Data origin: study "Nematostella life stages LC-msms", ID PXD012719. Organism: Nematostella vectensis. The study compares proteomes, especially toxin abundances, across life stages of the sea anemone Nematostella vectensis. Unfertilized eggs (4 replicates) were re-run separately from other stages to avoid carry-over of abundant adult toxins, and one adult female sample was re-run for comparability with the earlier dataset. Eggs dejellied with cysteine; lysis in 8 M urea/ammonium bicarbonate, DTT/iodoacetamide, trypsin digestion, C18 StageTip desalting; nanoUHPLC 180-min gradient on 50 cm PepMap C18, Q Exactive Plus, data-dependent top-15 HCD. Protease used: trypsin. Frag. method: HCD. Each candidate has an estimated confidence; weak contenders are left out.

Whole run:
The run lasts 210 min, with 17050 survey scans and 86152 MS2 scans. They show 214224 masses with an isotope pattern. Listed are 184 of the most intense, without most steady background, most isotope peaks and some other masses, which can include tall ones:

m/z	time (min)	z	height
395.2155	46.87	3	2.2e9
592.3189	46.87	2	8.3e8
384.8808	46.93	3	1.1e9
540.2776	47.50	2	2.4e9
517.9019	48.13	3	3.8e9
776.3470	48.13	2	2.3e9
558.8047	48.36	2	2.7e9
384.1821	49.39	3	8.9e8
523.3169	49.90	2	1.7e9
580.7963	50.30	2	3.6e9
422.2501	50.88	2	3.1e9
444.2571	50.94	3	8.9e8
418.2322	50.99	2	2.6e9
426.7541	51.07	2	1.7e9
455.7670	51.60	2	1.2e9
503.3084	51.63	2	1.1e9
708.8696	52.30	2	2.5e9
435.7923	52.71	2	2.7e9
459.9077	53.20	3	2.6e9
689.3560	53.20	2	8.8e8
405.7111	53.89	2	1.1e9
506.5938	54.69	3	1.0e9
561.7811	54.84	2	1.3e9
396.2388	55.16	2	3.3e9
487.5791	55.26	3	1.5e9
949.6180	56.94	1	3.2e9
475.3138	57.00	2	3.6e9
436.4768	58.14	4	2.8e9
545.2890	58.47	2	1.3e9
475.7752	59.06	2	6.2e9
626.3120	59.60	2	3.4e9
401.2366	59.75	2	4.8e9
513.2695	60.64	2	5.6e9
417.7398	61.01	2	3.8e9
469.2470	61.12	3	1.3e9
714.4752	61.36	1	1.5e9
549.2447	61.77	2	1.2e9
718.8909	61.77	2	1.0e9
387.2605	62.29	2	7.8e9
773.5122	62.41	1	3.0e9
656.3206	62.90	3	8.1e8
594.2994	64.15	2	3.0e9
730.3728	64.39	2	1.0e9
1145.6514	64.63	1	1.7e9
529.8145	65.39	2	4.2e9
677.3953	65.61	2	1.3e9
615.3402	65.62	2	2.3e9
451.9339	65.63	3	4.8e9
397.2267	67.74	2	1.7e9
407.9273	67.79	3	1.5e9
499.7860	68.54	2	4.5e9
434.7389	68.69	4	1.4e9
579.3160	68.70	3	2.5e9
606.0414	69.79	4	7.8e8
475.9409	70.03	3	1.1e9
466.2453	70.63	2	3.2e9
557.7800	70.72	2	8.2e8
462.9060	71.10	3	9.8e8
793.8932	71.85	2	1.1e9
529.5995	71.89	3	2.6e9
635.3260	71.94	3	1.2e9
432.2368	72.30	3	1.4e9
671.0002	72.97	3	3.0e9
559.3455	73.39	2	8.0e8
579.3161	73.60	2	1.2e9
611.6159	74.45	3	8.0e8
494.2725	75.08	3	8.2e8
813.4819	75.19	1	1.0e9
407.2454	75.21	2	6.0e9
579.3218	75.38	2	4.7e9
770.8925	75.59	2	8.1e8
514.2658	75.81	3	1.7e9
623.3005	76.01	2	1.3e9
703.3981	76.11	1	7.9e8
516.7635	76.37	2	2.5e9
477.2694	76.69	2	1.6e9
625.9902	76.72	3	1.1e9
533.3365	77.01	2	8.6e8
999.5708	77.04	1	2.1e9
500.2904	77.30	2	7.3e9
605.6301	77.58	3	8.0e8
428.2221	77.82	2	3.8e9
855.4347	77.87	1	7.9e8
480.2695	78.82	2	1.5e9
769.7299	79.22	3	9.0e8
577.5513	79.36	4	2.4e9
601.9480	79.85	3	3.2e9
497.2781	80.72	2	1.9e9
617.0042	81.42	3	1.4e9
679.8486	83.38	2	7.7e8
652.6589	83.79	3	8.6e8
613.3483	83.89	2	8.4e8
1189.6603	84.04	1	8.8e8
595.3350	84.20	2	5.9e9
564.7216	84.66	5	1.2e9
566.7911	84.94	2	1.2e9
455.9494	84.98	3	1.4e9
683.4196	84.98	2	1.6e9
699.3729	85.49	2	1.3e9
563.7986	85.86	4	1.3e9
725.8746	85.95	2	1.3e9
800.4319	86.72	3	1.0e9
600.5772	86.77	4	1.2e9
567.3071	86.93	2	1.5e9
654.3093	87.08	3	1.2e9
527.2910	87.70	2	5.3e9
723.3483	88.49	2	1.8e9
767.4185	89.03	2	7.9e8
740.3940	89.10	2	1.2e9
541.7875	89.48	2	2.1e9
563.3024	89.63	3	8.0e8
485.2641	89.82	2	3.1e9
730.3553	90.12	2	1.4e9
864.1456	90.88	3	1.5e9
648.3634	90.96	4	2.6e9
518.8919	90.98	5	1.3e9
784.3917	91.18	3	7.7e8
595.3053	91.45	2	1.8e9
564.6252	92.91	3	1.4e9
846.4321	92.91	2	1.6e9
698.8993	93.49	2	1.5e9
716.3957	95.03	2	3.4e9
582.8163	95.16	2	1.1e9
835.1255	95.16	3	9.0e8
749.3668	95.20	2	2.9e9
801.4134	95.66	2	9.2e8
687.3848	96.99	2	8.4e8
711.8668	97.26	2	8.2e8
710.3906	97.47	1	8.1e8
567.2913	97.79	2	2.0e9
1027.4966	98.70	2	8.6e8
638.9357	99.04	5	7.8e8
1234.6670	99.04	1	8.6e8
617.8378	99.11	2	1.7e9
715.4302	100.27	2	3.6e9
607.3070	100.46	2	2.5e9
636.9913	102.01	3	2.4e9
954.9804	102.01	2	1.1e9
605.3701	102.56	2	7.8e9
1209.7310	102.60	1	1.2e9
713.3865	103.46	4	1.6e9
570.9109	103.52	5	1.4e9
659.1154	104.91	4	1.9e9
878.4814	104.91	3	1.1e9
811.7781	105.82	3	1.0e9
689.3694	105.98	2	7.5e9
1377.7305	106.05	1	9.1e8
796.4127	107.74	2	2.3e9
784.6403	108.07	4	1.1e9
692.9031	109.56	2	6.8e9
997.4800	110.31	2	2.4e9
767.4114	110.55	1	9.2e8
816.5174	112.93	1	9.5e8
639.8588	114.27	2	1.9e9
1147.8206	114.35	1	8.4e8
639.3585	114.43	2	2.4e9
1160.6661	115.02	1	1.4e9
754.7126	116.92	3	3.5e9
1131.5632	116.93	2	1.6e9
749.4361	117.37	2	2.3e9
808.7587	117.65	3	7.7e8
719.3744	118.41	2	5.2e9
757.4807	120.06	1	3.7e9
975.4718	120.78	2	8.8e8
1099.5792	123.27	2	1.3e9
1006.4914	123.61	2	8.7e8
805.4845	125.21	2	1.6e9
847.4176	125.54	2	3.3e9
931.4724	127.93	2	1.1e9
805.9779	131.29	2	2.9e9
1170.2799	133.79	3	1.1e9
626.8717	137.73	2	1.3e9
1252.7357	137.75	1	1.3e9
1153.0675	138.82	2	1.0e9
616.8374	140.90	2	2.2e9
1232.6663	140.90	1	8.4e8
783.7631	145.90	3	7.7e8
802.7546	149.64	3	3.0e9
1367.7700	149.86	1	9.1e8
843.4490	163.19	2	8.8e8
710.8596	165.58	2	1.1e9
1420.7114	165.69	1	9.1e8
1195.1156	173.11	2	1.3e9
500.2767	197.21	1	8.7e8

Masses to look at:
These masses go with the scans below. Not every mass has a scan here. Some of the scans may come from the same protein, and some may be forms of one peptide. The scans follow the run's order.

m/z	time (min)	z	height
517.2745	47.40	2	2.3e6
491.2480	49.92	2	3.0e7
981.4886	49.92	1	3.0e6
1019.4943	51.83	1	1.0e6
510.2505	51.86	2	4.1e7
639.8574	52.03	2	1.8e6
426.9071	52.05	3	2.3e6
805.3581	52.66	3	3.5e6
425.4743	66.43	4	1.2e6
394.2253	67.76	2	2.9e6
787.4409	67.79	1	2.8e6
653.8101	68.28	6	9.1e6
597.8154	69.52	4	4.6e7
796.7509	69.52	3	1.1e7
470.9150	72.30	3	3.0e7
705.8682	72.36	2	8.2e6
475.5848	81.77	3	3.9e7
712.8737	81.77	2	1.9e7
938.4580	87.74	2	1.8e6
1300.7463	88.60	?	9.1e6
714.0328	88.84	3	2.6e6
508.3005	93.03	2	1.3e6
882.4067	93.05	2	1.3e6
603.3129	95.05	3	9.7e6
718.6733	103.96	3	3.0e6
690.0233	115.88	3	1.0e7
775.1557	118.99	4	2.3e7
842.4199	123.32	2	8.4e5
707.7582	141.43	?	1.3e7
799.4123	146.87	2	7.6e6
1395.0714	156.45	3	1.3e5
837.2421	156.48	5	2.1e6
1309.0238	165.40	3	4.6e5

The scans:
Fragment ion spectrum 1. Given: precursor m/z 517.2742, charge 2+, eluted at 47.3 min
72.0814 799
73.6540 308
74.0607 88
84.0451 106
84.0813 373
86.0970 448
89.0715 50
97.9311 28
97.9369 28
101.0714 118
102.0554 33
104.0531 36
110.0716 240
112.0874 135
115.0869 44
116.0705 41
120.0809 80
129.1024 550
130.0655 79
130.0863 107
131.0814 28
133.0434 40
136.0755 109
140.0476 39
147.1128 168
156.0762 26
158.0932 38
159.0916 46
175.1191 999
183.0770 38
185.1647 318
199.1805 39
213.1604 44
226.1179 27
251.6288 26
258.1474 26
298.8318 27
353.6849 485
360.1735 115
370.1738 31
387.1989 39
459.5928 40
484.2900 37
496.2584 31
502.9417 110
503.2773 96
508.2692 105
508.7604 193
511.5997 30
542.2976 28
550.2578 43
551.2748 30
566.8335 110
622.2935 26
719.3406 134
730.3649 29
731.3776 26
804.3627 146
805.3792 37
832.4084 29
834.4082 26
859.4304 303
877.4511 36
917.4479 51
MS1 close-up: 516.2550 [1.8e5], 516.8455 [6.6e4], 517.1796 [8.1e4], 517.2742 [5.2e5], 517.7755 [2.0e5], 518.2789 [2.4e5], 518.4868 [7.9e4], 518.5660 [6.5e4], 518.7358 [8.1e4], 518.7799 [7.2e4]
Likeliest peptide: VLDRYPDR [0.95]
Source protein: Uncharacterized protein (NEMVEDRAFT_v1g247512, A7SUN8)
What each peak is: y1 (175.1191), y3 (387.1989), y4 (550.2578), y5^2+ (353.6849), b2 (213.1604), b4 (484.2900), b7 (859.4304), y1-NH3 (158.0932), y3-NH3 (370.1738), y6-NH3 (804.3627), y7-NH3 (917.4479), a2 (185.1647), precursor-H2O^2+ (508.2692), precursor-NH3^2+ (508.7604), Imm-V (72.0814), Imm-L/I (86.0970), Imm-R-NH3 (112.0874), Imm-Y (136.0755)

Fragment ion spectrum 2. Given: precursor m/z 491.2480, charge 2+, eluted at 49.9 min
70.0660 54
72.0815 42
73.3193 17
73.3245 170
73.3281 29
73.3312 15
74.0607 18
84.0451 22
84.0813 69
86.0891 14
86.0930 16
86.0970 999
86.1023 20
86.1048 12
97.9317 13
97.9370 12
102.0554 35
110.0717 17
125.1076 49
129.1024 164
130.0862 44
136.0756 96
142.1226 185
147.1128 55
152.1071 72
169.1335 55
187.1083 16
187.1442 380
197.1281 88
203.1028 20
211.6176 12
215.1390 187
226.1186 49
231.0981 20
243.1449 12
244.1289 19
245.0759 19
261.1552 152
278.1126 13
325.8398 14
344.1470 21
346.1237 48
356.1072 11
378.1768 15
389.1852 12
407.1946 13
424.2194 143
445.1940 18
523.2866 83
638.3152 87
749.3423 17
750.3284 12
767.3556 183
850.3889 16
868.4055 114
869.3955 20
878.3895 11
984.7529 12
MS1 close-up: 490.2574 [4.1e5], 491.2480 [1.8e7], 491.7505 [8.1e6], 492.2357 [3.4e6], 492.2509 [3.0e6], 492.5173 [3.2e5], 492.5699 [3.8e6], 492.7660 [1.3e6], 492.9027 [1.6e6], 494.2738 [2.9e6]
Likeliest peptide: LTEDVYNK [0.99]
Source protein: Uncharacterized protein (NEMVEDRAFT_v1g247512, A7SUN8)
What each peak is: y1 (147.1128), y2 (261.1552), y3 (424.2194), y4 (523.2866), y5 (638.3152), y6 (767.3556), y7 (868.4055), b2 (215.1390), y1-H2O (129.1024), y1-NH3 (130.0862), y2-H2O (243.1449), y2-NH3 (244.1289), y3-NH3 (407.1946), y6-H2O (749.3423), y6-NH3 (750.3284), y7-H2O (850.3889), b2-H2O (197.1281), a2 (187.1442), TE-CO internal (203.1028), TE internal (231.0981), ED internal (245.0759), YN internal (278.1126), EDV internal (344.1470), TED internal (346.1237), TEDV internal (445.1940), Imm-V (72.0815), Imm-T (74.0607), Imm-E-H2O (84.0451), Imm-K-NH3 (84.0813), Imm-L/I (86.0970), Imm-E (102.0554), Imm-Y (136.0756)

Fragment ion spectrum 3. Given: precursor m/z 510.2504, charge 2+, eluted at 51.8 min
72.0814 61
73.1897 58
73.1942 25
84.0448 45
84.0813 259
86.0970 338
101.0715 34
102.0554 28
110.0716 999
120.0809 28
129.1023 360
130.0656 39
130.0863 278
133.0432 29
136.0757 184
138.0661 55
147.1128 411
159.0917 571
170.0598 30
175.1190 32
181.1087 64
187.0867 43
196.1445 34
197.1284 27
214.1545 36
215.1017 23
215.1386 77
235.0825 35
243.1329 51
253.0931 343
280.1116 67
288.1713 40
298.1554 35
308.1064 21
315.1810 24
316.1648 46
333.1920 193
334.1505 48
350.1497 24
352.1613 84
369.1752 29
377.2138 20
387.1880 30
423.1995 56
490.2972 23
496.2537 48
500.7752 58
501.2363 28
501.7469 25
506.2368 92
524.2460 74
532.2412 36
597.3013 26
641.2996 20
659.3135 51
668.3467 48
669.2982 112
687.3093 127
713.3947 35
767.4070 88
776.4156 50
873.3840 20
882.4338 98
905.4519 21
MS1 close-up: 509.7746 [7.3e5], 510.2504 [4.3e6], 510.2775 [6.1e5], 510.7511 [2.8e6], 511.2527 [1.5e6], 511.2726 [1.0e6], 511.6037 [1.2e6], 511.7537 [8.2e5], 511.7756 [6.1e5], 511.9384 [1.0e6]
Likeliest peptide: HDVATYWK [0.99]
Source protein: Uncharacterized protein (NEMVEDRAFT_v1g247512, A7SUN8)
What each peak is: y1 (147.1128), y2 (333.1920), y3 (496.2537), y4 (597.3013), y5 (668.3467), y6 (767.4070), y7 (882.4338), b2 (253.0931), b3 (352.1613), b4 (423.1995), b5 (524.2460), b6 (687.3093), b7 (873.3840), y1-H2O (129.1023), y1-NH3 (130.0863), y2-H2O (315.1810), y2-NH3 (316.1648), b2-H2O (235.0825), b3-H2O (334.1505), b5-H2O (506.2368), b6-H2O (669.2982), a6 (659.3135), DV internal (215.1017), YW internal (350.1497), DVAT internal (387.1880), Imm-V (72.0814), Imm-K-NH3 (84.0813), Imm-H (110.0716), Imm-Y (136.0757), Imm-W (159.0917)

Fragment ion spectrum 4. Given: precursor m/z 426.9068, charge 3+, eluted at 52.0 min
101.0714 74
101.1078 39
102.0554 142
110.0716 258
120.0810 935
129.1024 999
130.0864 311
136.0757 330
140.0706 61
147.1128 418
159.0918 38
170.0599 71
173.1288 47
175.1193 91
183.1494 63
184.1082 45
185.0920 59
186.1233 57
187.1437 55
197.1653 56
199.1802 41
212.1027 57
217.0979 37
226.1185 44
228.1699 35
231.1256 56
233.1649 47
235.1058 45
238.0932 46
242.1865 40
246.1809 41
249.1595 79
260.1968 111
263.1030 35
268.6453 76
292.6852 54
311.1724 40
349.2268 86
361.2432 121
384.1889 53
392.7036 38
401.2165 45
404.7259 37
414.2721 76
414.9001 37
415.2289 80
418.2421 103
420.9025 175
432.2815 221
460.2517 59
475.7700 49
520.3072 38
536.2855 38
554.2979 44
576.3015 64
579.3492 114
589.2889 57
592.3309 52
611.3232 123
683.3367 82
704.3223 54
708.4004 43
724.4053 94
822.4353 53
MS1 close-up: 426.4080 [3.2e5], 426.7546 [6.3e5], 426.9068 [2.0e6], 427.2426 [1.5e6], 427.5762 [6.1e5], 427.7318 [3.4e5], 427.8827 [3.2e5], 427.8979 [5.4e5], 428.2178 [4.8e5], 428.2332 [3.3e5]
Likeliest peptide: QTVKNEFATLK [0.99]
Source protein: Uncharacterized protein (NEMVEDRAFT_v1g247512, A7SUN8)
What each peak is: y1 (147.1128), y2 (260.1968), y3 (361.2432), y4 (432.2815), y5 (579.3492), y7 (822.4353), y8^2+ (475.7700), y1-H2O (129.1024), y1-NH3 (130.0864), y2-H2O (242.1865), y4-H2O (414.2721), b2-H2O (212.1027), b3-H2O (311.1724), b5-NH3 (554.2979), b6-NH3 (683.3367), a1 (101.0714), precursor-H2O^3+ (420.9025), VK internal (228.1699), Imm-K (101.1078), Imm-E (102.0554), Imm-F (120.0810)

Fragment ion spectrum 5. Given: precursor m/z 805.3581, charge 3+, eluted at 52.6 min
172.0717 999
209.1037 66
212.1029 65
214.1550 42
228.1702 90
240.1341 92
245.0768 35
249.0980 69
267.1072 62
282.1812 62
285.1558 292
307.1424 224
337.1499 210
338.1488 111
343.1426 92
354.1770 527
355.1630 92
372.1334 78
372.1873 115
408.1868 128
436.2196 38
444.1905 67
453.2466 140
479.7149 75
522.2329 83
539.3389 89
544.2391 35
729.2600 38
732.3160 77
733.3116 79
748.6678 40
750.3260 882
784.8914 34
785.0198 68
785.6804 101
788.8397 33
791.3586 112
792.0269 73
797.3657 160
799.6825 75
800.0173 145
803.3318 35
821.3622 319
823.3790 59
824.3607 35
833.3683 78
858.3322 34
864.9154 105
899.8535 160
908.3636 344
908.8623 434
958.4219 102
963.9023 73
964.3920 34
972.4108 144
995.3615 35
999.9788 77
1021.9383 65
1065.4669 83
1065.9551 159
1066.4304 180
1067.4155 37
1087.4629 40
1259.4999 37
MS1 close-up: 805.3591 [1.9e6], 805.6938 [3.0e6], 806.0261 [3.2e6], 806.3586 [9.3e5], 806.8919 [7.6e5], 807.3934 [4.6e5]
Likeliest peptide: (+43.01)-QISVKPNC(+57.02)ANGDEHAPMNTC(+57.02)K [0.90]
Source protein: Uncharacterized protein (NEMVEDRAFT_v1g247512, A7SUN8)
What each peak is: y2 (307.1424), y3 (408.1868), y4 (522.2329), y6 (750.3260), y7 (821.3622), y8 (958.4219), y8^2+ (479.7149), y9 (1087.4629), y9^2+ (544.2391), y16^2+ (908.3636), y17^2+ (972.4108), y18^2+ (1021.9383), y19^2+ (1065.4669), b1 (172.0717), b2 (285.1558), b3 (372.1873), y6-H2O (732.3160), y16-NH3^2+ (899.8535), y17-NH3^2+ (963.9023), b3-H2O (354.1770), b3-NH3 (355.1630), b4-H2O (453.2466), b14-NH3^2+ (788.8397), b15-NH3^2+ (824.3607), precursor-NH3^3+ (799.6825), HA internal (209.1037), PN internal (212.1029), VK internal (228.1702), DE internal (245.0768), EH-H2O internal (249.0980), EH internal (267.1072), PMN internal (343.1426), PNC(+57.02) internal (372.1334), PMNT internal (444.1905), precursor-NH3^3+ isotope (800.0173), y16^2+ isotope (908.8623)

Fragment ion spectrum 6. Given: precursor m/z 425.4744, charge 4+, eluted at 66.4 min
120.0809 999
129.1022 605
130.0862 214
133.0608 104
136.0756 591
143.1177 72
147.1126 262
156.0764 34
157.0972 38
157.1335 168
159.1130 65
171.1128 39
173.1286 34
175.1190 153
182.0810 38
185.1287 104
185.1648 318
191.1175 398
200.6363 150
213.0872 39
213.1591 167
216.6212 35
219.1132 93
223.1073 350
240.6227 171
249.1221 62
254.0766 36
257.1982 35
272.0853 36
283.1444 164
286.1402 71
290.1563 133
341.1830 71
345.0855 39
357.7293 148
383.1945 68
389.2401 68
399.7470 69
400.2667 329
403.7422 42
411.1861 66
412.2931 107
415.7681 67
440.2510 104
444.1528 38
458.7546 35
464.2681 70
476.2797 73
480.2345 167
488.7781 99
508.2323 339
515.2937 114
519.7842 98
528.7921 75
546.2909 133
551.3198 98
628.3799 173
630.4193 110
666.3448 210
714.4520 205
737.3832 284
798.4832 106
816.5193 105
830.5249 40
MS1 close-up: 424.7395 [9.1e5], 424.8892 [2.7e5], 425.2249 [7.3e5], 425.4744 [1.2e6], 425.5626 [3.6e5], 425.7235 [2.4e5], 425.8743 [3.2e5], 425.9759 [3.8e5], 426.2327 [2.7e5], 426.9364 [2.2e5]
Likeliest peptide: MRGYVDC(+57.02)SVLKLEK at M+1 [0.99]
Source protein: Uncharacterized protein (NEMVEDRAFT_v1g247512, A7SUN8)
What each peak is: y1 (147.1126), y3 (389.2401), y5 (630.4193), y7 (816.5193), y8^2+ (488.7781), y9^2+ (546.2909), b4 (508.2323), y1-H2O (129.1022), y1-NH3 (130.0862), Imm-Y (136.0756)

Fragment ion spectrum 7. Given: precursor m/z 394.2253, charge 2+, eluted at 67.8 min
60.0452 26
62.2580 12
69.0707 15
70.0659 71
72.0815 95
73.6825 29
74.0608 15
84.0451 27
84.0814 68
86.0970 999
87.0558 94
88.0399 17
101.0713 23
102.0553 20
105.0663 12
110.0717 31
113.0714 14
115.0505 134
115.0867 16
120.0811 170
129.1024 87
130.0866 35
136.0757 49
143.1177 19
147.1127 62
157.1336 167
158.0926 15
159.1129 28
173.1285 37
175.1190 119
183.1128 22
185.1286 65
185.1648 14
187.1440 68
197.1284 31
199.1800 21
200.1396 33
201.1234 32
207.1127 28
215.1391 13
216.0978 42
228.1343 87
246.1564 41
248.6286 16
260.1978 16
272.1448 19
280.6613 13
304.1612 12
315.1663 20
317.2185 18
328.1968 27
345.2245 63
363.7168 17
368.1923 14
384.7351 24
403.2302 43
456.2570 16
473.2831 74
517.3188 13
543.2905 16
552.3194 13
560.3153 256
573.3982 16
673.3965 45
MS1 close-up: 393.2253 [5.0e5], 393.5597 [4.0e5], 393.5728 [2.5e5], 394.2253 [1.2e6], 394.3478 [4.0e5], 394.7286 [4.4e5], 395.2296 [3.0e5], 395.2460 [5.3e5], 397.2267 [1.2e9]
Likeliest peptide: (+43.01)-ALSQVAR [0.90]
Source protein: Uncharacterized protein (NEMVEDRAFT_v1g247512, A7SUN8)
What each peak is: y1 (175.1190), y2 (246.1564), y3 (345.2245), y4 (473.2831), y5 (560.3153), y5^2+ (280.6613), y6 (673.3965), b1 (115.0505), b2 (228.1343), b3 (315.1663), y1-NH3 (158.0926), y3-NH3 (328.1968), y4-NH3 (456.2570), y5-NH3 (543.2905), y5-NH3^2+ (272.1448), a1 (87.0558), a2 (200.1396), LS-CO internal (173.1285), LS-H2O internal (183.1128), LS internal (201.1234), SQ internal (216.0978), Imm-S (60.0452), Imm-V (72.0815), Imm-Q-NH3 (84.0451), Imm-L/I (86.0970), Imm-Q (101.0713)

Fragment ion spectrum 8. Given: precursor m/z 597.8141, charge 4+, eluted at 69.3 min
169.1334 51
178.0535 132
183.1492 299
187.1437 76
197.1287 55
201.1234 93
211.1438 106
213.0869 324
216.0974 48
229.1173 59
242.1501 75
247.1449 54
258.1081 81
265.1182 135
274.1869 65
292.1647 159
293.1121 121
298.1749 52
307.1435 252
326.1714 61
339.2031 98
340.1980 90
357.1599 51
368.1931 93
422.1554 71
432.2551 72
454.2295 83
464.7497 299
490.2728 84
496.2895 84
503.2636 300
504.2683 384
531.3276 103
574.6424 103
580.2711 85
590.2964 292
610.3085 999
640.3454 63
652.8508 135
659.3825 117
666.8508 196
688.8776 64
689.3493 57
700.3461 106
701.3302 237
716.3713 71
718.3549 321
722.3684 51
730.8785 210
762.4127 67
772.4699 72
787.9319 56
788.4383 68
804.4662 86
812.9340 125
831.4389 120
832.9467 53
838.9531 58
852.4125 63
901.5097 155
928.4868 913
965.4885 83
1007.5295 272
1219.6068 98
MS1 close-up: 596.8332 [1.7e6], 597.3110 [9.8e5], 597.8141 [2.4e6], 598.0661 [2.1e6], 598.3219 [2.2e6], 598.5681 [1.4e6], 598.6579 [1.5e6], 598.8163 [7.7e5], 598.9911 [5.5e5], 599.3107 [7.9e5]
Likeliest peptide: YKGYKPGGGVPDIQPIQSPVC(+57.02)K [0.99]
Source protein: Uncharacterized protein (NEMVEDRAFT_v1g247512, A7SUN8)
What each peak is: y2 (307.1435), y4 (503.2636), y5 (590.2964), y6 (718.3549), y7 (831.4389), y8 (928.4868), y8^2+ (464.7497), b2 (292.1647), b5 (640.3454), b10 (1007.5295), b10^2+ (504.2683), b12 (1219.6068), b12^2+ (610.3085), b13^2+ (666.8508), b14^2+ (730.8785), y6-H2O (700.3461), y6-NH3 (701.3302), b14-NH3^2+ (722.3684), VP-CO internal (169.1334), PI-CO internal (183.1492), VP internal (197.1287), DI-CO internal (201.1234), PI internal (211.1438), PD internal (213.0869), QS internal (216.0974), DI internal (229.1173), IQ internal (242.1501), PDI internal (326.1714), IQP internal (339.2031), KPGG internal (340.1980), PVC(+57.02) internal (357.1599), PGGGV internal (368.1931), PDIQ internal (454.2295)

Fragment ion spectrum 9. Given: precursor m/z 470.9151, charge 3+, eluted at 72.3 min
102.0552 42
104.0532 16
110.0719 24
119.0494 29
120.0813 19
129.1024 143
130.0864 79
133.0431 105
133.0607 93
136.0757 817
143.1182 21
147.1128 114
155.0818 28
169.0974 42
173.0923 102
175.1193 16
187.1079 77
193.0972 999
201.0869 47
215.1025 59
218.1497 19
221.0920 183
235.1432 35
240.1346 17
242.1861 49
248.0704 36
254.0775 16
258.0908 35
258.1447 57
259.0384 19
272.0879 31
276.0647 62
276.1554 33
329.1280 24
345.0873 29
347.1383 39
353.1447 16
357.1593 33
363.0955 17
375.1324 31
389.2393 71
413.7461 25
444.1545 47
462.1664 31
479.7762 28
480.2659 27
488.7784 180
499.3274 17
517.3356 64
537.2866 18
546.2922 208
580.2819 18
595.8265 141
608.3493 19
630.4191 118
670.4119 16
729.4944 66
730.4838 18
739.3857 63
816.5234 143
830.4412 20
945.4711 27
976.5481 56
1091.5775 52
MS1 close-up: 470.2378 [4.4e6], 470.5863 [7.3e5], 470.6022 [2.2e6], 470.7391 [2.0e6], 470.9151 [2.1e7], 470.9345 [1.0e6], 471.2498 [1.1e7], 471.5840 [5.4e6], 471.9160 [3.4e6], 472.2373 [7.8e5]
Likeliest peptide: GYVDC(+57.02)SVLKLEK [0.99]
Source protein: Uncharacterized protein (NEMVEDRAFT_v1g247512, A7SUN8)
What each peak is: y1 (147.1128), y2 (276.1554), y3 (389.2393), y4 (517.3356), y5 (630.4191), y6 (729.4944), y7 (816.5234), y8 (976.5481), y8^2+ (488.7784), y9 (1091.5775), y9^2+ (546.2922), y10^2+ (595.8265), b2 (221.0920), y1-H2O (129.1024), y1-NH3 (130.0864), y2-H2O (258.1447), y4-H2O (499.3274), y8-H2O^2+ (479.7762), y8-NH3^2+ (480.2659), y9-H2O^2+ (537.2866), a2 (193.0972), SV-H2O internal (169.0974), SV internal (187.1079), VD internal (215.1025), LK internal (242.1861), C(+57.02)S internal (248.0704), DC(+57.02) internal (276.0647), C(+57.02)SV-H2O internal (329.1280), DC(+57.02)S-H2O internal (345.0873), C(+57.02)SV internal (347.1383), DC(+57.02)S internal (363.0955), VDC(+57.02) internal (375.1324), VDC(+57.02)S internal (462.1664), Imm-E (102.0552), Imm-C(cam) (133.0431), Imm-Y (136.0757)

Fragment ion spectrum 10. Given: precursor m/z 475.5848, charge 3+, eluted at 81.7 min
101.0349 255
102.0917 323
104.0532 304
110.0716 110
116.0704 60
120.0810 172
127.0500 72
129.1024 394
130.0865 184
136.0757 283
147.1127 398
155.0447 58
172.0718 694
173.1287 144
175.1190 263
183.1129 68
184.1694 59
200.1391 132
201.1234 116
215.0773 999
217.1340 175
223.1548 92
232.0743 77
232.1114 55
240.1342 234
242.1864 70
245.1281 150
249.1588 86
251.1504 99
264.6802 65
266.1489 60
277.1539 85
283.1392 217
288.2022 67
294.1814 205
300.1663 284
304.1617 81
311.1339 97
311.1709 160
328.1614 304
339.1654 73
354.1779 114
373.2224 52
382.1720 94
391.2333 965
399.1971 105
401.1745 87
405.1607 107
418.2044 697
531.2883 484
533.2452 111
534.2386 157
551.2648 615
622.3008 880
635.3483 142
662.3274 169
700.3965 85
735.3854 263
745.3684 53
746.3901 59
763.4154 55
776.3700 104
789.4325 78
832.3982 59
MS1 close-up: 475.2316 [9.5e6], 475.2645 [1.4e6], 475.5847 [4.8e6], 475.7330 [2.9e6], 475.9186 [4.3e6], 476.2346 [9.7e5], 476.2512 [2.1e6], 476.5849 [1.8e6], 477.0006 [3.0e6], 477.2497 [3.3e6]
Likeliest peptide: LKLYMNMLNER [0.99]
Source protein: Uncharacterized protein (NEMVEDRAFT_v1g247512, A7SUN8)
What each peak is: y1 (175.1190), y2 (304.1617), y3 (418.2044), y4 (531.2883), y4^2+ (266.1489), y5 (662.3274), y6 (776.3700), b2 (242.1864), b6 (763.4154), y3-NH3 (401.1745), b6-NH3 (746.3901), Imm-M (104.0532), Imm-Y (136.0757)

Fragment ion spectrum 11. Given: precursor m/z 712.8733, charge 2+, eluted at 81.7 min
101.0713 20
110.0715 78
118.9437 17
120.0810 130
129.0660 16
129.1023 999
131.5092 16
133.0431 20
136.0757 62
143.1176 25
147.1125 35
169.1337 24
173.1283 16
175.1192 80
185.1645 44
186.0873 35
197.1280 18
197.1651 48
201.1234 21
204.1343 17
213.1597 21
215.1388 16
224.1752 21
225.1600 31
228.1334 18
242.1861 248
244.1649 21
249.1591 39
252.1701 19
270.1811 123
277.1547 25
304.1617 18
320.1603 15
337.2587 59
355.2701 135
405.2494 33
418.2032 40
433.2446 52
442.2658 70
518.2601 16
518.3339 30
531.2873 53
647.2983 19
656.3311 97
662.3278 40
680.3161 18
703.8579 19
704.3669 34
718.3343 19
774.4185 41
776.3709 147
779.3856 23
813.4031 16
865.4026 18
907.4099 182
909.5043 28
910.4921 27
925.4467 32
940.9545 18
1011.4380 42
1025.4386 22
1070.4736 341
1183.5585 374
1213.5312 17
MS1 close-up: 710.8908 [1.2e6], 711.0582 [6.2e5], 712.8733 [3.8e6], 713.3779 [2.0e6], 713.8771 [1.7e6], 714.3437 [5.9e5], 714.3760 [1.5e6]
Same neutral mass as scan 10, at another charge and at about the same time. The peaks in common include that scan's b2, y1, y2, y3, y4, y5 and y6.
Likeliest peptide: LKLYMNMLNER [0.99]
Source protein: Uncharacterized protein (NEMVEDRAFT_v1g247512, A7SUN8)
What each peak is: y1 (175.1192), y2 (304.1617), y3 (418.2032), y4 (531.2873), y5 (662.3278), y6 (776.3709), y7 (907.4099), y8 (1070.4736), y9 (1183.5585), y10^2+ (656.3311), b2 (242.1861), b3 (355.2701), b4 (518.3339), b2-H2O (224.1752), b2-NH3 (225.1600), b3-H2O (337.2587), LN internal (228.1334), LY-CO internal (249.1591), LY internal (277.1547), KLY internal (405.2494), Imm-Y (136.0757)

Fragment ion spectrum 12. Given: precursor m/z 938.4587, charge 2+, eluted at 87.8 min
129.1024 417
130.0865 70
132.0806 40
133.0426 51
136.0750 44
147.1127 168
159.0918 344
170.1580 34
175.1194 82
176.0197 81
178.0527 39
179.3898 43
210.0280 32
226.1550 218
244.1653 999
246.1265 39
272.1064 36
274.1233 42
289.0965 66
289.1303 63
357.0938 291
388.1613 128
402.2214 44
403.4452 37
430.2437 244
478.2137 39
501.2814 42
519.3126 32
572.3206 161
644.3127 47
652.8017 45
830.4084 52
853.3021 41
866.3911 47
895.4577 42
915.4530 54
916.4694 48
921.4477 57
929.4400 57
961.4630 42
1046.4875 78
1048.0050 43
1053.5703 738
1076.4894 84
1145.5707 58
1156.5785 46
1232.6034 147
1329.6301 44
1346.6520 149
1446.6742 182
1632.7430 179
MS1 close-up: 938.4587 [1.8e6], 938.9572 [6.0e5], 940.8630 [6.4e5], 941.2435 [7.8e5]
Likeliest peptide: KC(+57.02)LQNSVMDIDAAWPK [0.99]
Source protein: Uncharacterized protein (NEMVEDRAFT_v1g247512, A7SUN8)
What each peak is: y1 (147.1127), y2 (244.1653), y3 (430.2437), y4 (501.2814), y5 (572.3206), y8 (915.4530), y9 (1046.4875), y10 (1145.5707), y11 (1232.6034), y12 (1346.6520), b2 (289.1303), b3 (402.2214), b5 (644.3127), b7 (830.4084), b8 (961.4630), b9 (1076.4894), b11^2+ (652.8017), b13 (1446.6742), b14 (1632.7430), y1-H2O (129.1024), y1-NH3 (130.0865), y2-H2O (226.1550), y12-NH3 (1329.6301), b2-NH3 (272.1064), precursor-H2O^2+ (929.4400), C(+57.02)L-CO internal (246.1265), C(+57.02)L internal (274.1233), Imm-C(cam) (133.0426), Imm-W (159.0918)

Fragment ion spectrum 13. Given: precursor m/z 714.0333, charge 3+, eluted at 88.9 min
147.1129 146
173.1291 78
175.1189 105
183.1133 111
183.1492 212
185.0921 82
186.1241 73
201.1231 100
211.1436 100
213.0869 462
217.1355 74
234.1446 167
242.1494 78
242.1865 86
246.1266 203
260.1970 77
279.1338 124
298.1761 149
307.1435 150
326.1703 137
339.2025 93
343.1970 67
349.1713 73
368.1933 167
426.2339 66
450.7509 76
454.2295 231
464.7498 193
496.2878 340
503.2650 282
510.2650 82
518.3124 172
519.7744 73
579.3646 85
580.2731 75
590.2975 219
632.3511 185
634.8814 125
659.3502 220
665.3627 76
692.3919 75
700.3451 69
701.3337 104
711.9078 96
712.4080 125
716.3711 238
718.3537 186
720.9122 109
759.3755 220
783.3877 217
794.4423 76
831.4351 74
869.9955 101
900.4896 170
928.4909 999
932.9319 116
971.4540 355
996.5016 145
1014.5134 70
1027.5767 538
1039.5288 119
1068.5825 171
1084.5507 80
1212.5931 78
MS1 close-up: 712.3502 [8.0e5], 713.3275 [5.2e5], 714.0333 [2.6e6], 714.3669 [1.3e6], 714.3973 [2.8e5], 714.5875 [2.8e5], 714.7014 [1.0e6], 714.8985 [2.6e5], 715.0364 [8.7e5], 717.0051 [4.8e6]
Against scan 8, this peptide measures about 248.15 Da lighter. Shared peaks include scan 8's y2, y4, y5, y6, y7, y8 and y8^2+. Shifted by that mass: that scan's b10 to 759.3755 (b8 here), b12 to 971.4540 (b10 here).
Likeliest peptide: (+43.01)-GYKPGGGVPDIQPIQSPVC(+57.02)K [0.60]
Source protein: Uncharacterized protein (NEMVEDRAFT_v1g247512, A7SUN8), if the peptide is right
What each peak is: y1 (147.1129), y2 (307.1435), y4 (503.2650), y5 (590.2975), y6 (718.3537), y7 (831.4351), y8 (928.4909), y8^2+ (464.7498), b8 (759.3755), b10 (971.4540), b11 (1084.5507), b12 (1212.5931), y6-H2O (700.3451), y6-NH3 (701.3337), y9-NH3 (1039.5288), y9-H2O^2+ (519.7744), PDI internal (326.1703), IQP internal (339.2025), PGGGV internal (368.1933), PIQS internal (426.2339), PDIQ internal (454.2295)

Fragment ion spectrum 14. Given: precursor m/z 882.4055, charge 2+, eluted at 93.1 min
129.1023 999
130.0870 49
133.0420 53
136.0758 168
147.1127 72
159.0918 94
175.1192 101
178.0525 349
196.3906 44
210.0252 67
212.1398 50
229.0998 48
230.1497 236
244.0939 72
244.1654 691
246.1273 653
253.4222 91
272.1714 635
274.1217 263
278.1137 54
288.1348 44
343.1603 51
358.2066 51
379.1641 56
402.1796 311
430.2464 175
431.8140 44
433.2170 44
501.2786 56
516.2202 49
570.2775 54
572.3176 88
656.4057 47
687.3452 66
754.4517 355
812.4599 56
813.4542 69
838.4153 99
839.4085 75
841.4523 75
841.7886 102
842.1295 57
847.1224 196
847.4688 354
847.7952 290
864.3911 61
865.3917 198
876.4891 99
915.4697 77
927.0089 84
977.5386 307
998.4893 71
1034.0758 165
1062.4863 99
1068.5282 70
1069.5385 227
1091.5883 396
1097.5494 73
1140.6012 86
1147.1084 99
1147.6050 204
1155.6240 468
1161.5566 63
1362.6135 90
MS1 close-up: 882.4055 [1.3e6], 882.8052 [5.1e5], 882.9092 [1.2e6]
Against scan 12, this peptide measures about 112.11 Da lighter. Recurring here: scan 12's y1, y2, y3, y4 and y5.
Likeliest peptide: C(+57.02)LQNSVM(+15.99)DIDAAWPK [0.99]
Source protein: Uncharacterized protein (NEMVEDRAFT_v1g247512, A7SUN8)
What each peak is: y1 (147.1127), y2 (244.1654), y3 (430.2464), y4 (501.2786), y5 (572.3176), y6 (687.3452), y9 (1062.4863), y10 (1161.5566), b2 (274.1217), b3 (402.1796), b4 (516.2202), y1-H2O (129.1023), y1-NH3 (130.0870), y9-CH4SO (998.4893), a1 (133.0420), a2 (246.1273), Imm-W (159.0918)

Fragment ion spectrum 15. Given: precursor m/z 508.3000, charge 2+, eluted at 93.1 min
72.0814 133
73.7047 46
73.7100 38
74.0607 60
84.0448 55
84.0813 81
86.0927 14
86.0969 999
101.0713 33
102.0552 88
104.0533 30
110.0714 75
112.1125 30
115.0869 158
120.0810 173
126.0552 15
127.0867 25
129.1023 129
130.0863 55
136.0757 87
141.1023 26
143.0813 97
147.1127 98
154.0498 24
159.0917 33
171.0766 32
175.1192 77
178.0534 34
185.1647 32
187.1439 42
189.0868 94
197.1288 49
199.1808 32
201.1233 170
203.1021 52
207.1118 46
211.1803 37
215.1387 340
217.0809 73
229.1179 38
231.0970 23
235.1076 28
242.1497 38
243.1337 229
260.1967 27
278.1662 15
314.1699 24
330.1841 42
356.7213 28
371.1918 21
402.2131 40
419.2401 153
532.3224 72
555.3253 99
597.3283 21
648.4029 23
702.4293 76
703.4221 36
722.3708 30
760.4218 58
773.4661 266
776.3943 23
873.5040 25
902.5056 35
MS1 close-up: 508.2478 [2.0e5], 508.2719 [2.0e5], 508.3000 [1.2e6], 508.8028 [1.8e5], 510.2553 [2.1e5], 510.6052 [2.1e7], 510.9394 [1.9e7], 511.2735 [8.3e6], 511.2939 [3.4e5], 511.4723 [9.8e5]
Likeliest peptide: LEAGLIPFR [0.99]
Source protein: Uncharacterized protein (NEMVEDRAFT_v1g247512, A7SUN8)
What each peak is: y1 (175.1192), y3 (419.2401), y4 (532.3224), y6 (702.4293), y7 (773.4661), y8 (902.5056), b2 (243.1337), b3 (314.1699), b4 (371.1918), y3-NH3 (402.2131), a2 (215.1387), AGL internal (242.1497), Imm-E-H2O (84.0448), Imm-L/I (86.0969), Imm-E (102.0552), Imm-F (120.0810)

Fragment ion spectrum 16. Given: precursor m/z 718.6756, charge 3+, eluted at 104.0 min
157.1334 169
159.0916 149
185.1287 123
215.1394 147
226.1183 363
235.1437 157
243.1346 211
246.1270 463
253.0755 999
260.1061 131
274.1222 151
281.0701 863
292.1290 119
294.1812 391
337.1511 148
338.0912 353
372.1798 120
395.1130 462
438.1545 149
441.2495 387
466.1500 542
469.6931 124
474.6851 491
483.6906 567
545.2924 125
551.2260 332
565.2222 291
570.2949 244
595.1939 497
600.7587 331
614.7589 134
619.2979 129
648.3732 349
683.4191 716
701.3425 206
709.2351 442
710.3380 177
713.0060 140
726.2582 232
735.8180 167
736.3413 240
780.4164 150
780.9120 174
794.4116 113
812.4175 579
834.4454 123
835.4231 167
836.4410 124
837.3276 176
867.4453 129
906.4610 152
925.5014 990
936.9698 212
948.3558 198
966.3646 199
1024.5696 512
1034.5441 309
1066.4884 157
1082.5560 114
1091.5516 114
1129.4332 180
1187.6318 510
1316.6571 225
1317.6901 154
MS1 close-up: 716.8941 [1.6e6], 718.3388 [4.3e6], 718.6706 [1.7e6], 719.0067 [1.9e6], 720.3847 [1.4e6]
Likeliest peptide: C(+57.02)LQN(+0.98)SVMDIDAAWPKFEK at M+1 [0.35] or C(+57.02)LQNSVMDIDAAWPKFEK at M+2 [0.15] or C(+57.02)LQ(+0.98)NSVMDIDAAWPKFEK at M+1 [0.05]
The extra dalton could be deamidation or an isotope peak.
Source protein: Uncharacterized protein (NEMVEDRAFT_v1g247512, A7SUN8), if the peptide is right
What each peak is, taking the likeliest candidate: y5 (648.3732), y6 (834.4454), y9 (1091.5516), b2 (274.1222), y10-NH3 (1187.6318), a2 (246.1270), Imm-W (159.0916)

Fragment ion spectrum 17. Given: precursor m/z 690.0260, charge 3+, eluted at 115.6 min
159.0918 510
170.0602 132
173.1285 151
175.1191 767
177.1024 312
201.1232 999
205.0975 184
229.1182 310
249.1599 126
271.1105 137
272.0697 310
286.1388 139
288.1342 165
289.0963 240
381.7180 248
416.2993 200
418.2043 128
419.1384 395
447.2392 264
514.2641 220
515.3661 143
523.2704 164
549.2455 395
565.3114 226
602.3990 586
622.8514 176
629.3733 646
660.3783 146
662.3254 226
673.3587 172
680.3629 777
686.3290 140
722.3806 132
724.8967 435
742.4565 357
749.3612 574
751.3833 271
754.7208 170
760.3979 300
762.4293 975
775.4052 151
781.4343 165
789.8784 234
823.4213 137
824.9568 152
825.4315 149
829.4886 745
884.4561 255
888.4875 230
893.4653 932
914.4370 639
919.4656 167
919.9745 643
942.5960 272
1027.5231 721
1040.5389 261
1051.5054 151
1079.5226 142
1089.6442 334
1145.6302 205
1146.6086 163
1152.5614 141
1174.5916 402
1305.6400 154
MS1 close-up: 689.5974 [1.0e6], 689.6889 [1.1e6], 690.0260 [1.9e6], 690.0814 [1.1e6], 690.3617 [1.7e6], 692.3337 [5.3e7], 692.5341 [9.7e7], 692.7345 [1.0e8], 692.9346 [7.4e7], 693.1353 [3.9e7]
Likeliest peptide: GFTNSLGFVSGIIDKTAGAGR [0.90]
Source protein: Uncharacterized protein (NEMVEDRAFT_v1g247512, A7SUN8)
What each peak is: y1 (175.1191), y7 (660.3783), y8 (775.4052), y9 (888.4875), y12 (1145.6302), y13^2+ (622.8514), y15^2+ (724.8967), y16^2+ (781.4343), y17^2+ (824.9568), b2 (205.0975), b3-H2O (288.1342), b15-NH3^2+ (760.3979), a2 (177.1024)
Further peaks fit a co-eluting peptide: DLATRPMELFMC(+57.02)SVLKR, 3+, precursor 689.69. Ions: b2 (229.1182), y3 (416.2993), y4 (515.3661), y5 (602.3990), y6 (762.4293), y7 (893.4653), b8 (914.4370), b9 (1027.5231), y8 (1040.5389), b10 (1174.5916), b11 (1305.6400)

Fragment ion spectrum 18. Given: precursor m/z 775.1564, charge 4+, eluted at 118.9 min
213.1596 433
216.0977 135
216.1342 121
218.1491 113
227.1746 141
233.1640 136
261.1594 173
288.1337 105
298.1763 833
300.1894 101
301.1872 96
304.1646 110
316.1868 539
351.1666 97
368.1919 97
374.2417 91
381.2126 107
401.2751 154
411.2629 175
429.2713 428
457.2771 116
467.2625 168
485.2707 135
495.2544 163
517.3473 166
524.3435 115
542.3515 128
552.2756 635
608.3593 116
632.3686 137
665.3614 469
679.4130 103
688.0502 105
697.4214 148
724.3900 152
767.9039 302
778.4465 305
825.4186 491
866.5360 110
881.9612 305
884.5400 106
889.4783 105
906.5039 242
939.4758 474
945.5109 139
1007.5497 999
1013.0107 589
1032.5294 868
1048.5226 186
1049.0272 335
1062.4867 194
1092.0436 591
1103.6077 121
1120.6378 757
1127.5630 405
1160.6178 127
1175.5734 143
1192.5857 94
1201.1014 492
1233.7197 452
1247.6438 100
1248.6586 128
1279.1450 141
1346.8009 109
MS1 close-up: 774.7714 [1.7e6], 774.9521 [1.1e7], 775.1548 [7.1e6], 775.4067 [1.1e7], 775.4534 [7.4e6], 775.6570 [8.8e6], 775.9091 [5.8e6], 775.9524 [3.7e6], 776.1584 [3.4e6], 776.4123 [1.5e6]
Likeliest peptide: VLSAGLGVFASAFDIDSSLSKPTSDDTLKR [0.99]
Source protein: Uncharacterized protein (NEMVEDRAFT_v1g247512, A7SUN8)
What each peak is: y4 (517.3473), y5 (632.3686), y9 (1032.5294), y10 (1160.6178), y11 (1247.6438), y13^2+ (724.3900), y14^2+ (767.9039), y15^2+ (825.4186), y16^2+ (881.9612), y17^2+ (939.4758), y18^2+ (1013.0107), y19^2+ (1048.5226), y20^2+ (1092.0436), y21^2+ (1127.5630), y22^2+ (1201.1014), y24^2+ (1279.1450), b2 (213.1596), b3 (300.1894), b8 (697.4214), y22-NH3^2+ (1192.5857), b8-H2O (679.4130), SAG internal (216.0977), GVF internal (304.1646), y19^2+ isotope (1049.0272)

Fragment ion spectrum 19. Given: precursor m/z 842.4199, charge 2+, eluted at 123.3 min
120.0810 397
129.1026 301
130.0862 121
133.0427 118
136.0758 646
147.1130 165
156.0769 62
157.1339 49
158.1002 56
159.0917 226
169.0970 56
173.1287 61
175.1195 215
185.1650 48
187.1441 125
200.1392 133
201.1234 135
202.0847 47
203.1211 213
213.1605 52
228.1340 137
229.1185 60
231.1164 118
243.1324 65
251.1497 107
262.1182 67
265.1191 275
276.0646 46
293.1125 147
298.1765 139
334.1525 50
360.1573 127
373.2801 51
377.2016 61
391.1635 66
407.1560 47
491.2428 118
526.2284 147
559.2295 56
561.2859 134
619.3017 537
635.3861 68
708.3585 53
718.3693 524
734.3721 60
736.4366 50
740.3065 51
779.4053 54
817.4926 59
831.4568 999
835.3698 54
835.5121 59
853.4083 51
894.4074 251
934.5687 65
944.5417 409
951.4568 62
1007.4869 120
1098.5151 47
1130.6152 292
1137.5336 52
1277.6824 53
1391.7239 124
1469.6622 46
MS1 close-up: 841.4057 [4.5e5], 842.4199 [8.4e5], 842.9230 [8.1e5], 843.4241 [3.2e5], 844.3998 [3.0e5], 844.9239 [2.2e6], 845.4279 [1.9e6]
Likeliest peptide: YEGGFWLIVGANTEK [0.99]
Source protein: Uncharacterized protein (NEMVEDRAFT_v1g247512, A7SUN8)
What each peak is: y1 (147.1130), y3 (377.2016), y4 (491.2428), y6 (619.3017), y7 (718.3693), y8 (831.4568), y9 (944.5417), y10 (1130.6152), y11 (1277.6824), y13 (1391.7239), b2 (293.1125), b4 (407.1560), b6 (740.3065), y1-H2O (129.1026), y1-NH3 (130.0862), b7-H2O (835.3698), a2 (265.1191), IV-CO internal (185.1650), IV internal (213.1605), VGA internal (228.1340), GGF internal (262.1182), FW internal (334.1525), Imm-F (120.0810), Imm-Y (136.0758), Imm-W (159.0917)

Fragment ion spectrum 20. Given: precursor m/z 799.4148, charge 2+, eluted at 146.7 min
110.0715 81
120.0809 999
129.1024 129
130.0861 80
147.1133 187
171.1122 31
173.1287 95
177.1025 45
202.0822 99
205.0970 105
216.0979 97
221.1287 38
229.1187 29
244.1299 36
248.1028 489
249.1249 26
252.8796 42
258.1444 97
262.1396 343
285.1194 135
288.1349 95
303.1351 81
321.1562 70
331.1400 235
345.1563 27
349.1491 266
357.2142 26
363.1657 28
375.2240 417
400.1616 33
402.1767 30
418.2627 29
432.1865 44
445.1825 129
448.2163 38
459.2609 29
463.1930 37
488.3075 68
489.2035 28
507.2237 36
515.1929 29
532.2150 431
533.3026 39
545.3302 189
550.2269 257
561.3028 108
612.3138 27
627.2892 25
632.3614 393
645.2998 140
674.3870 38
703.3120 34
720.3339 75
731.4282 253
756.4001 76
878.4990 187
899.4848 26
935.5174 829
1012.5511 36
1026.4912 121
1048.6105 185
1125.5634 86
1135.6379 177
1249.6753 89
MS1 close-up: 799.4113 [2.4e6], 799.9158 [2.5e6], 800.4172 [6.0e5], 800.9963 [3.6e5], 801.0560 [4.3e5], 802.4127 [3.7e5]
Likeliest peptide: (+43.01)-GFTNSLGFVSGIIDK [0.90]
Source protein: Uncharacterized protein (NEMVEDRAFT_v1g247512, A7SUN8)
What each peak is: y1 (147.1133), y2 (262.1396), y3 (375.2240), y4 (488.3075), y5 (545.3302), y6 (632.3614), y7 (731.4282), y8 (878.4990), y9 (935.5174), y10 (1048.6105), y11 (1135.6379), y12 (1249.6753), b2 (248.1028), b3 (349.1491), b4 (463.1930), b5 (550.2269), b7 (720.3339), y1-H2O (129.1024), y1-NH3 (130.0861), y2-H2O (244.1299), y3-H2O (357.2142), y9-H2O^2+ (459.2609), b3-H2O (331.1400), b4-H2O (445.1825), b5-H2O (532.2150), b6-H2O (645.2998), b7-NH3 (703.3120), a3 (321.1562), LG internal (171.1122), GF-CO internal (177.1025), NS internal (202.0822), GF internal (205.0970), TN internal (216.0979), FT-CO internal (221.1287), ID internal (229.1187), FT internal (249.1249), SLG internal (258.1444), FTN-H2O internal (345.1563), FTN internal (363.1657), Imm-F (120.0809)

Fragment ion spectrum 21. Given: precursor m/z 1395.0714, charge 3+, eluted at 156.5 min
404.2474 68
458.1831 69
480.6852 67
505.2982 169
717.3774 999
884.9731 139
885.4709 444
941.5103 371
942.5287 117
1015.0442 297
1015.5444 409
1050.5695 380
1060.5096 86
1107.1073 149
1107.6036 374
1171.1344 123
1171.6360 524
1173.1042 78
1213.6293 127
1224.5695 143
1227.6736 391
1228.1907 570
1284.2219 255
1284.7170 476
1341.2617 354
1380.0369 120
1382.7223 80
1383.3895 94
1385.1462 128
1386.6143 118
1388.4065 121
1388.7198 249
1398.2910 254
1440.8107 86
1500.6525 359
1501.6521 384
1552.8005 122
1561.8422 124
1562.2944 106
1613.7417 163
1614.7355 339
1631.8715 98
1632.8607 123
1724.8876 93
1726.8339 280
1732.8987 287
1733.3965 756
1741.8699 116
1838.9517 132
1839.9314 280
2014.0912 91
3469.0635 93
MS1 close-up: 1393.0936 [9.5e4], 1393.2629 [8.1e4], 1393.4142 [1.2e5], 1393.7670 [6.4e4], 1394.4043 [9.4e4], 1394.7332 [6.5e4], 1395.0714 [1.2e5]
Likeliest peptide: TLEAGLIPFRDFASLHLFALQLLINYYNNDPDTKEK at M+3 [0.80] or TLEAGLIPFRDFASLHLFALQ(+0.98)LLINYYNNDPDTKEK at M+2 [0.05]
The extra dalton could be deamidation or an isotope peak.
Source protein: Uncharacterized protein (NEMVEDRAFT_v1g247512, A7SUN8)
What each peak is, taking the likeliest candidate: y3 (404.2474), y4 (505.2982), y6 (717.3774), y11 (1386.6143), y12 (1500.6525), y13 (1613.7417), y14 (1726.8339), y15 (1839.9314), y29^2+ (1741.8699), b9 (942.5287), b15 (1631.8715), b16^2+ (884.9731), b17^2+ (941.5103), b18^2+ (1015.0442), b19^2+ (1050.5695), b20^2+ (1107.1073), b21^2+ (1171.1344), b22^2+ (1227.6736), b23^2+ (1284.2219), y29-H2O^2+ (1732.8987), y29-NH3^2+ (1733.3965), precursor-NH3^3+ (1388.4065), b16^2+ isotope (885.4709), b18^2+ isotope (1015.5444), b20^2+ isotope (1107.6036), b21^2+ isotope (1171.6360), b23^2+ isotope (1284.7170), y12 isotope (1501.6521), y13 isotope (1614.7355)

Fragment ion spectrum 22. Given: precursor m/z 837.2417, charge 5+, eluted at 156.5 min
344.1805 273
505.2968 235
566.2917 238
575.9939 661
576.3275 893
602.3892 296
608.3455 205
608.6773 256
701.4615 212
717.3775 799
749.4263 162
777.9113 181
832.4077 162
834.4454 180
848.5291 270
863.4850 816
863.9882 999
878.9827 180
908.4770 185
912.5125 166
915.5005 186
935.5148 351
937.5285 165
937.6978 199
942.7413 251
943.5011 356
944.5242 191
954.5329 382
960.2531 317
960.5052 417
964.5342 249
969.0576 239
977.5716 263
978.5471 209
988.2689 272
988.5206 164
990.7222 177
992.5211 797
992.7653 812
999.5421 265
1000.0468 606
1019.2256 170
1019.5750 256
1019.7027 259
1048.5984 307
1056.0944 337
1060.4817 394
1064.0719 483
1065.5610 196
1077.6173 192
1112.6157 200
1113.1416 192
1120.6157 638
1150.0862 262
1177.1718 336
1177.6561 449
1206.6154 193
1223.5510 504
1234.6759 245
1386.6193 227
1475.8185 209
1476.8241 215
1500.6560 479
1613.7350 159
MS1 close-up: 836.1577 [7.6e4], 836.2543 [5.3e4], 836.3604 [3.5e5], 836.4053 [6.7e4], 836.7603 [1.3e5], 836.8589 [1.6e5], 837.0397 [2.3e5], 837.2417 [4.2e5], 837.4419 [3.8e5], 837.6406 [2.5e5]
Likeliest peptide: TLEAGLIPFRDFASLHLFALQLLINYYNNDPDTKEK at M+2 [0.90]
Source protein: Uncharacterized protein (NEMVEDRAFT_v1g247512, A7SUN8)
What each peak is: y4 (505.2968), y6 (717.3775), y7 (832.4077), y9 (1060.4817), y10 (1223.5510), y11 (1386.6193), y12 (1500.6560), y13 (1613.7350), y19^2+ (1150.0862), y20^2+ (1206.6154), b3 (344.1805)

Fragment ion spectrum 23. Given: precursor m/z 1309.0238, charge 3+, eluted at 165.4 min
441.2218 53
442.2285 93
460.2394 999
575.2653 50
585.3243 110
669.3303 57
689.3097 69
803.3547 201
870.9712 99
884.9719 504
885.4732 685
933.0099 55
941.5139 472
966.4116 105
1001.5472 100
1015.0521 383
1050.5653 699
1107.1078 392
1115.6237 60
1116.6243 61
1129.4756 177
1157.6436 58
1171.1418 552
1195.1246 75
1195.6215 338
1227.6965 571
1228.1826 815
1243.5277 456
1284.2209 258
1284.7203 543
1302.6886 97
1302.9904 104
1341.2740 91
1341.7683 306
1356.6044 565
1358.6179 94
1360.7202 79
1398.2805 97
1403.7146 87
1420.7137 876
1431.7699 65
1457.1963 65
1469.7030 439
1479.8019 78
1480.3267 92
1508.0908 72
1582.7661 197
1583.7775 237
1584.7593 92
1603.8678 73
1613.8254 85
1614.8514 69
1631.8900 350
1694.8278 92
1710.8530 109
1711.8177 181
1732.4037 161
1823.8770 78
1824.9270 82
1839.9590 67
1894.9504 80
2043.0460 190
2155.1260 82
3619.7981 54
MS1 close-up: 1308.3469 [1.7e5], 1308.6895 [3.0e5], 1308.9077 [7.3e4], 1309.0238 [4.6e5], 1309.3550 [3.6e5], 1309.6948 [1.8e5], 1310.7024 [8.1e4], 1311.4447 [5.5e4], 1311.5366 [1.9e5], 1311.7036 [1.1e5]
Likeliest peptide: TLEAGLIPFRDFASLHLFALQLLINYYNNDPDTK at M+2 [0.98]
Source protein: Uncharacterized protein (NEMVEDRAFT_v1g247512, A7SUN8)
What each peak is: y4 (460.2394), y5 (575.2653), y6 (689.3097), y7 (803.3547), y8 (966.4116), y9 (1129.4756), y10 (1243.5277), y11 (1356.6044), y12 (1469.7030), y13 (1582.7661), y14 (1710.8530), y16 (1894.9504), y18 (2155.1260), b6 (585.3243), b12 (1360.7202), b13 (1431.7699), b15 (1631.8900), b16^2+ (884.9719), b17^2+ (941.5139), b18^2+ (1015.0521), b19^2+ (1050.5653), b20^2+ (1107.1078), b21^2+ (1171.1418), b22^2+ (1227.6965), b23^2+ (1284.2209), b30^2+ (1732.4037), y4-H2O (442.2285), b15-NH3 (1614.8514), b17-NH3^2+ (933.0099), precursor-NH3^3+ (1302.6886), b16^2+ isotope (885.4732), b23^2+ isotope (1284.7203), y13 isotope (1583.7775)

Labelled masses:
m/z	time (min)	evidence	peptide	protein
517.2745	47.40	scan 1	VLDRYPDR	Uncharacterized protein (A7SUN8)
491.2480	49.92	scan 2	LTEDVYNK	Uncharacterized protein (A7SUN8)
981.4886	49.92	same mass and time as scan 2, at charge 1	LTEDVYNK	Uncharacterized protein (A7SUN8)
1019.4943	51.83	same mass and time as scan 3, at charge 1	HDVATYWK	Uncharacterized protein (A7SUN8)
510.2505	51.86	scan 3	HDVATYWK	Uncharacterized protein (A7SUN8)
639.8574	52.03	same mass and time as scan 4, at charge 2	QTVKNEFATLK	Uncharacterized protein (A7SUN8)
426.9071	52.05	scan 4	QTVKNEFATLK	Uncharacterized protein (A7SUN8)
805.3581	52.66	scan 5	(+43.01)-QISVKPNC(+57.02)ANGDEHAPMNTC(+57.02)K	Uncharacterized protein (A7SUN8)
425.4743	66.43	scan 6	MRGYVDC(+57.02)SVLKLEK at M+1	Uncharacterized protein (A7SUN8)
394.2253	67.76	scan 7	(+43.01)-ALSQVAR	Uncharacterized protein (A7SUN8)
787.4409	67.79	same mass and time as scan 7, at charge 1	(+43.01)-ALSQVAR	Uncharacterized protein (A7SUN8)
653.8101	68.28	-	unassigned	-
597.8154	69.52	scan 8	YKGYKPGGGVPDIQPIQSPVC(+57.02)K	Uncharacterized protein (A7SUN8)
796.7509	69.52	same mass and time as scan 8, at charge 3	YKGYKPGGGVPDIQPIQSPVC(+57.02)K	Uncharacterized protein (A7SUN8)
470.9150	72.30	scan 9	GYVDC(+57.02)SVLKLEK	Uncharacterized protein (A7SUN8)
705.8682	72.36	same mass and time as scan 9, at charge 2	GYVDC(+57.02)SVLKLEK	Uncharacterized protein (A7SUN8)
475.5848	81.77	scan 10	LKLYMNMLNER	Uncharacterized protein (A7SUN8)
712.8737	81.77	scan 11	LKLYMNMLNER	Uncharacterized protein (A7SUN8)
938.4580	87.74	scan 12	KC(+57.02)LQNSVMDIDAAWPK	Uncharacterized protein (A7SUN8)
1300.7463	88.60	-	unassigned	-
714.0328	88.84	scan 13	(+43.01)-GYKPGGGVPDIQPIQSPVC(+57.02)K (uncertain)	Uncharacterized protein (A7SUN8), if the peptide is right
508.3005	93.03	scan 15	LEAGLIPFR	Uncharacterized protein (A7SUN8)
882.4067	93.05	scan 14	C(+57.02)LQNSVM(+15.99)DIDAAWPK	Uncharacterized protein (A7SUN8)
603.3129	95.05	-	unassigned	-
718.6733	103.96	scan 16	C(+57.02)LQN(+0.98)SVMDIDAAWPKFEK at M+1 (only a guess)	Uncharacterized protein (A7SUN8), if the peptide is right
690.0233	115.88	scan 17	GFTNSLGFVSGIIDKTAGAGR	Uncharacterized protein (A7SUN8)
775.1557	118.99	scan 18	VLSAGLGVFASAFDIDSSLSKPTSDDTLKR	Uncharacterized protein (A7SUN8)
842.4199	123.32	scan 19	YEGGFWLIVGANTEK	Uncharacterized protein (A7SUN8)
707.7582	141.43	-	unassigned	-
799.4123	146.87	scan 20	(+43.01)-GFTNSLGFVSGIIDK	Uncharacterized protein (A7SUN8)
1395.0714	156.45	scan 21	TLEAGLIPFRDFASLHLFALQLLINYYNNDPDTKEK at M+3 (uncertain)	Uncharacterized protein (A7SUN8)
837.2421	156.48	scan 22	TLEAGLIPFRDFASLHLFALQLLINYYNNDPDTKEK at M+2	Uncharacterized protein (A7SUN8)
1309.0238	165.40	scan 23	TLEAGLIPFRDFASLHLFALQLLINYYNNDPDTK at M+2	Uncharacterized protein (A7SUN8)

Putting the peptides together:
- Scans 1, 2, 3, 4, 5, 6, 7, 8, 9, 10, 11, 12, 14, 15, 17, 18, 19, 20, 21, 22 and 23: 19 peptides of Uncharacterized protein (NEMVEDRAFT_v1g247512, A7SUN8). These scans cover residues 42-91, 102-131, 139-146, 150-174, 191-206, 228-263, 267-277, 320-355, 366-373 and 405-412 of its 450 residues. Scans 13 and 16 may belong here too.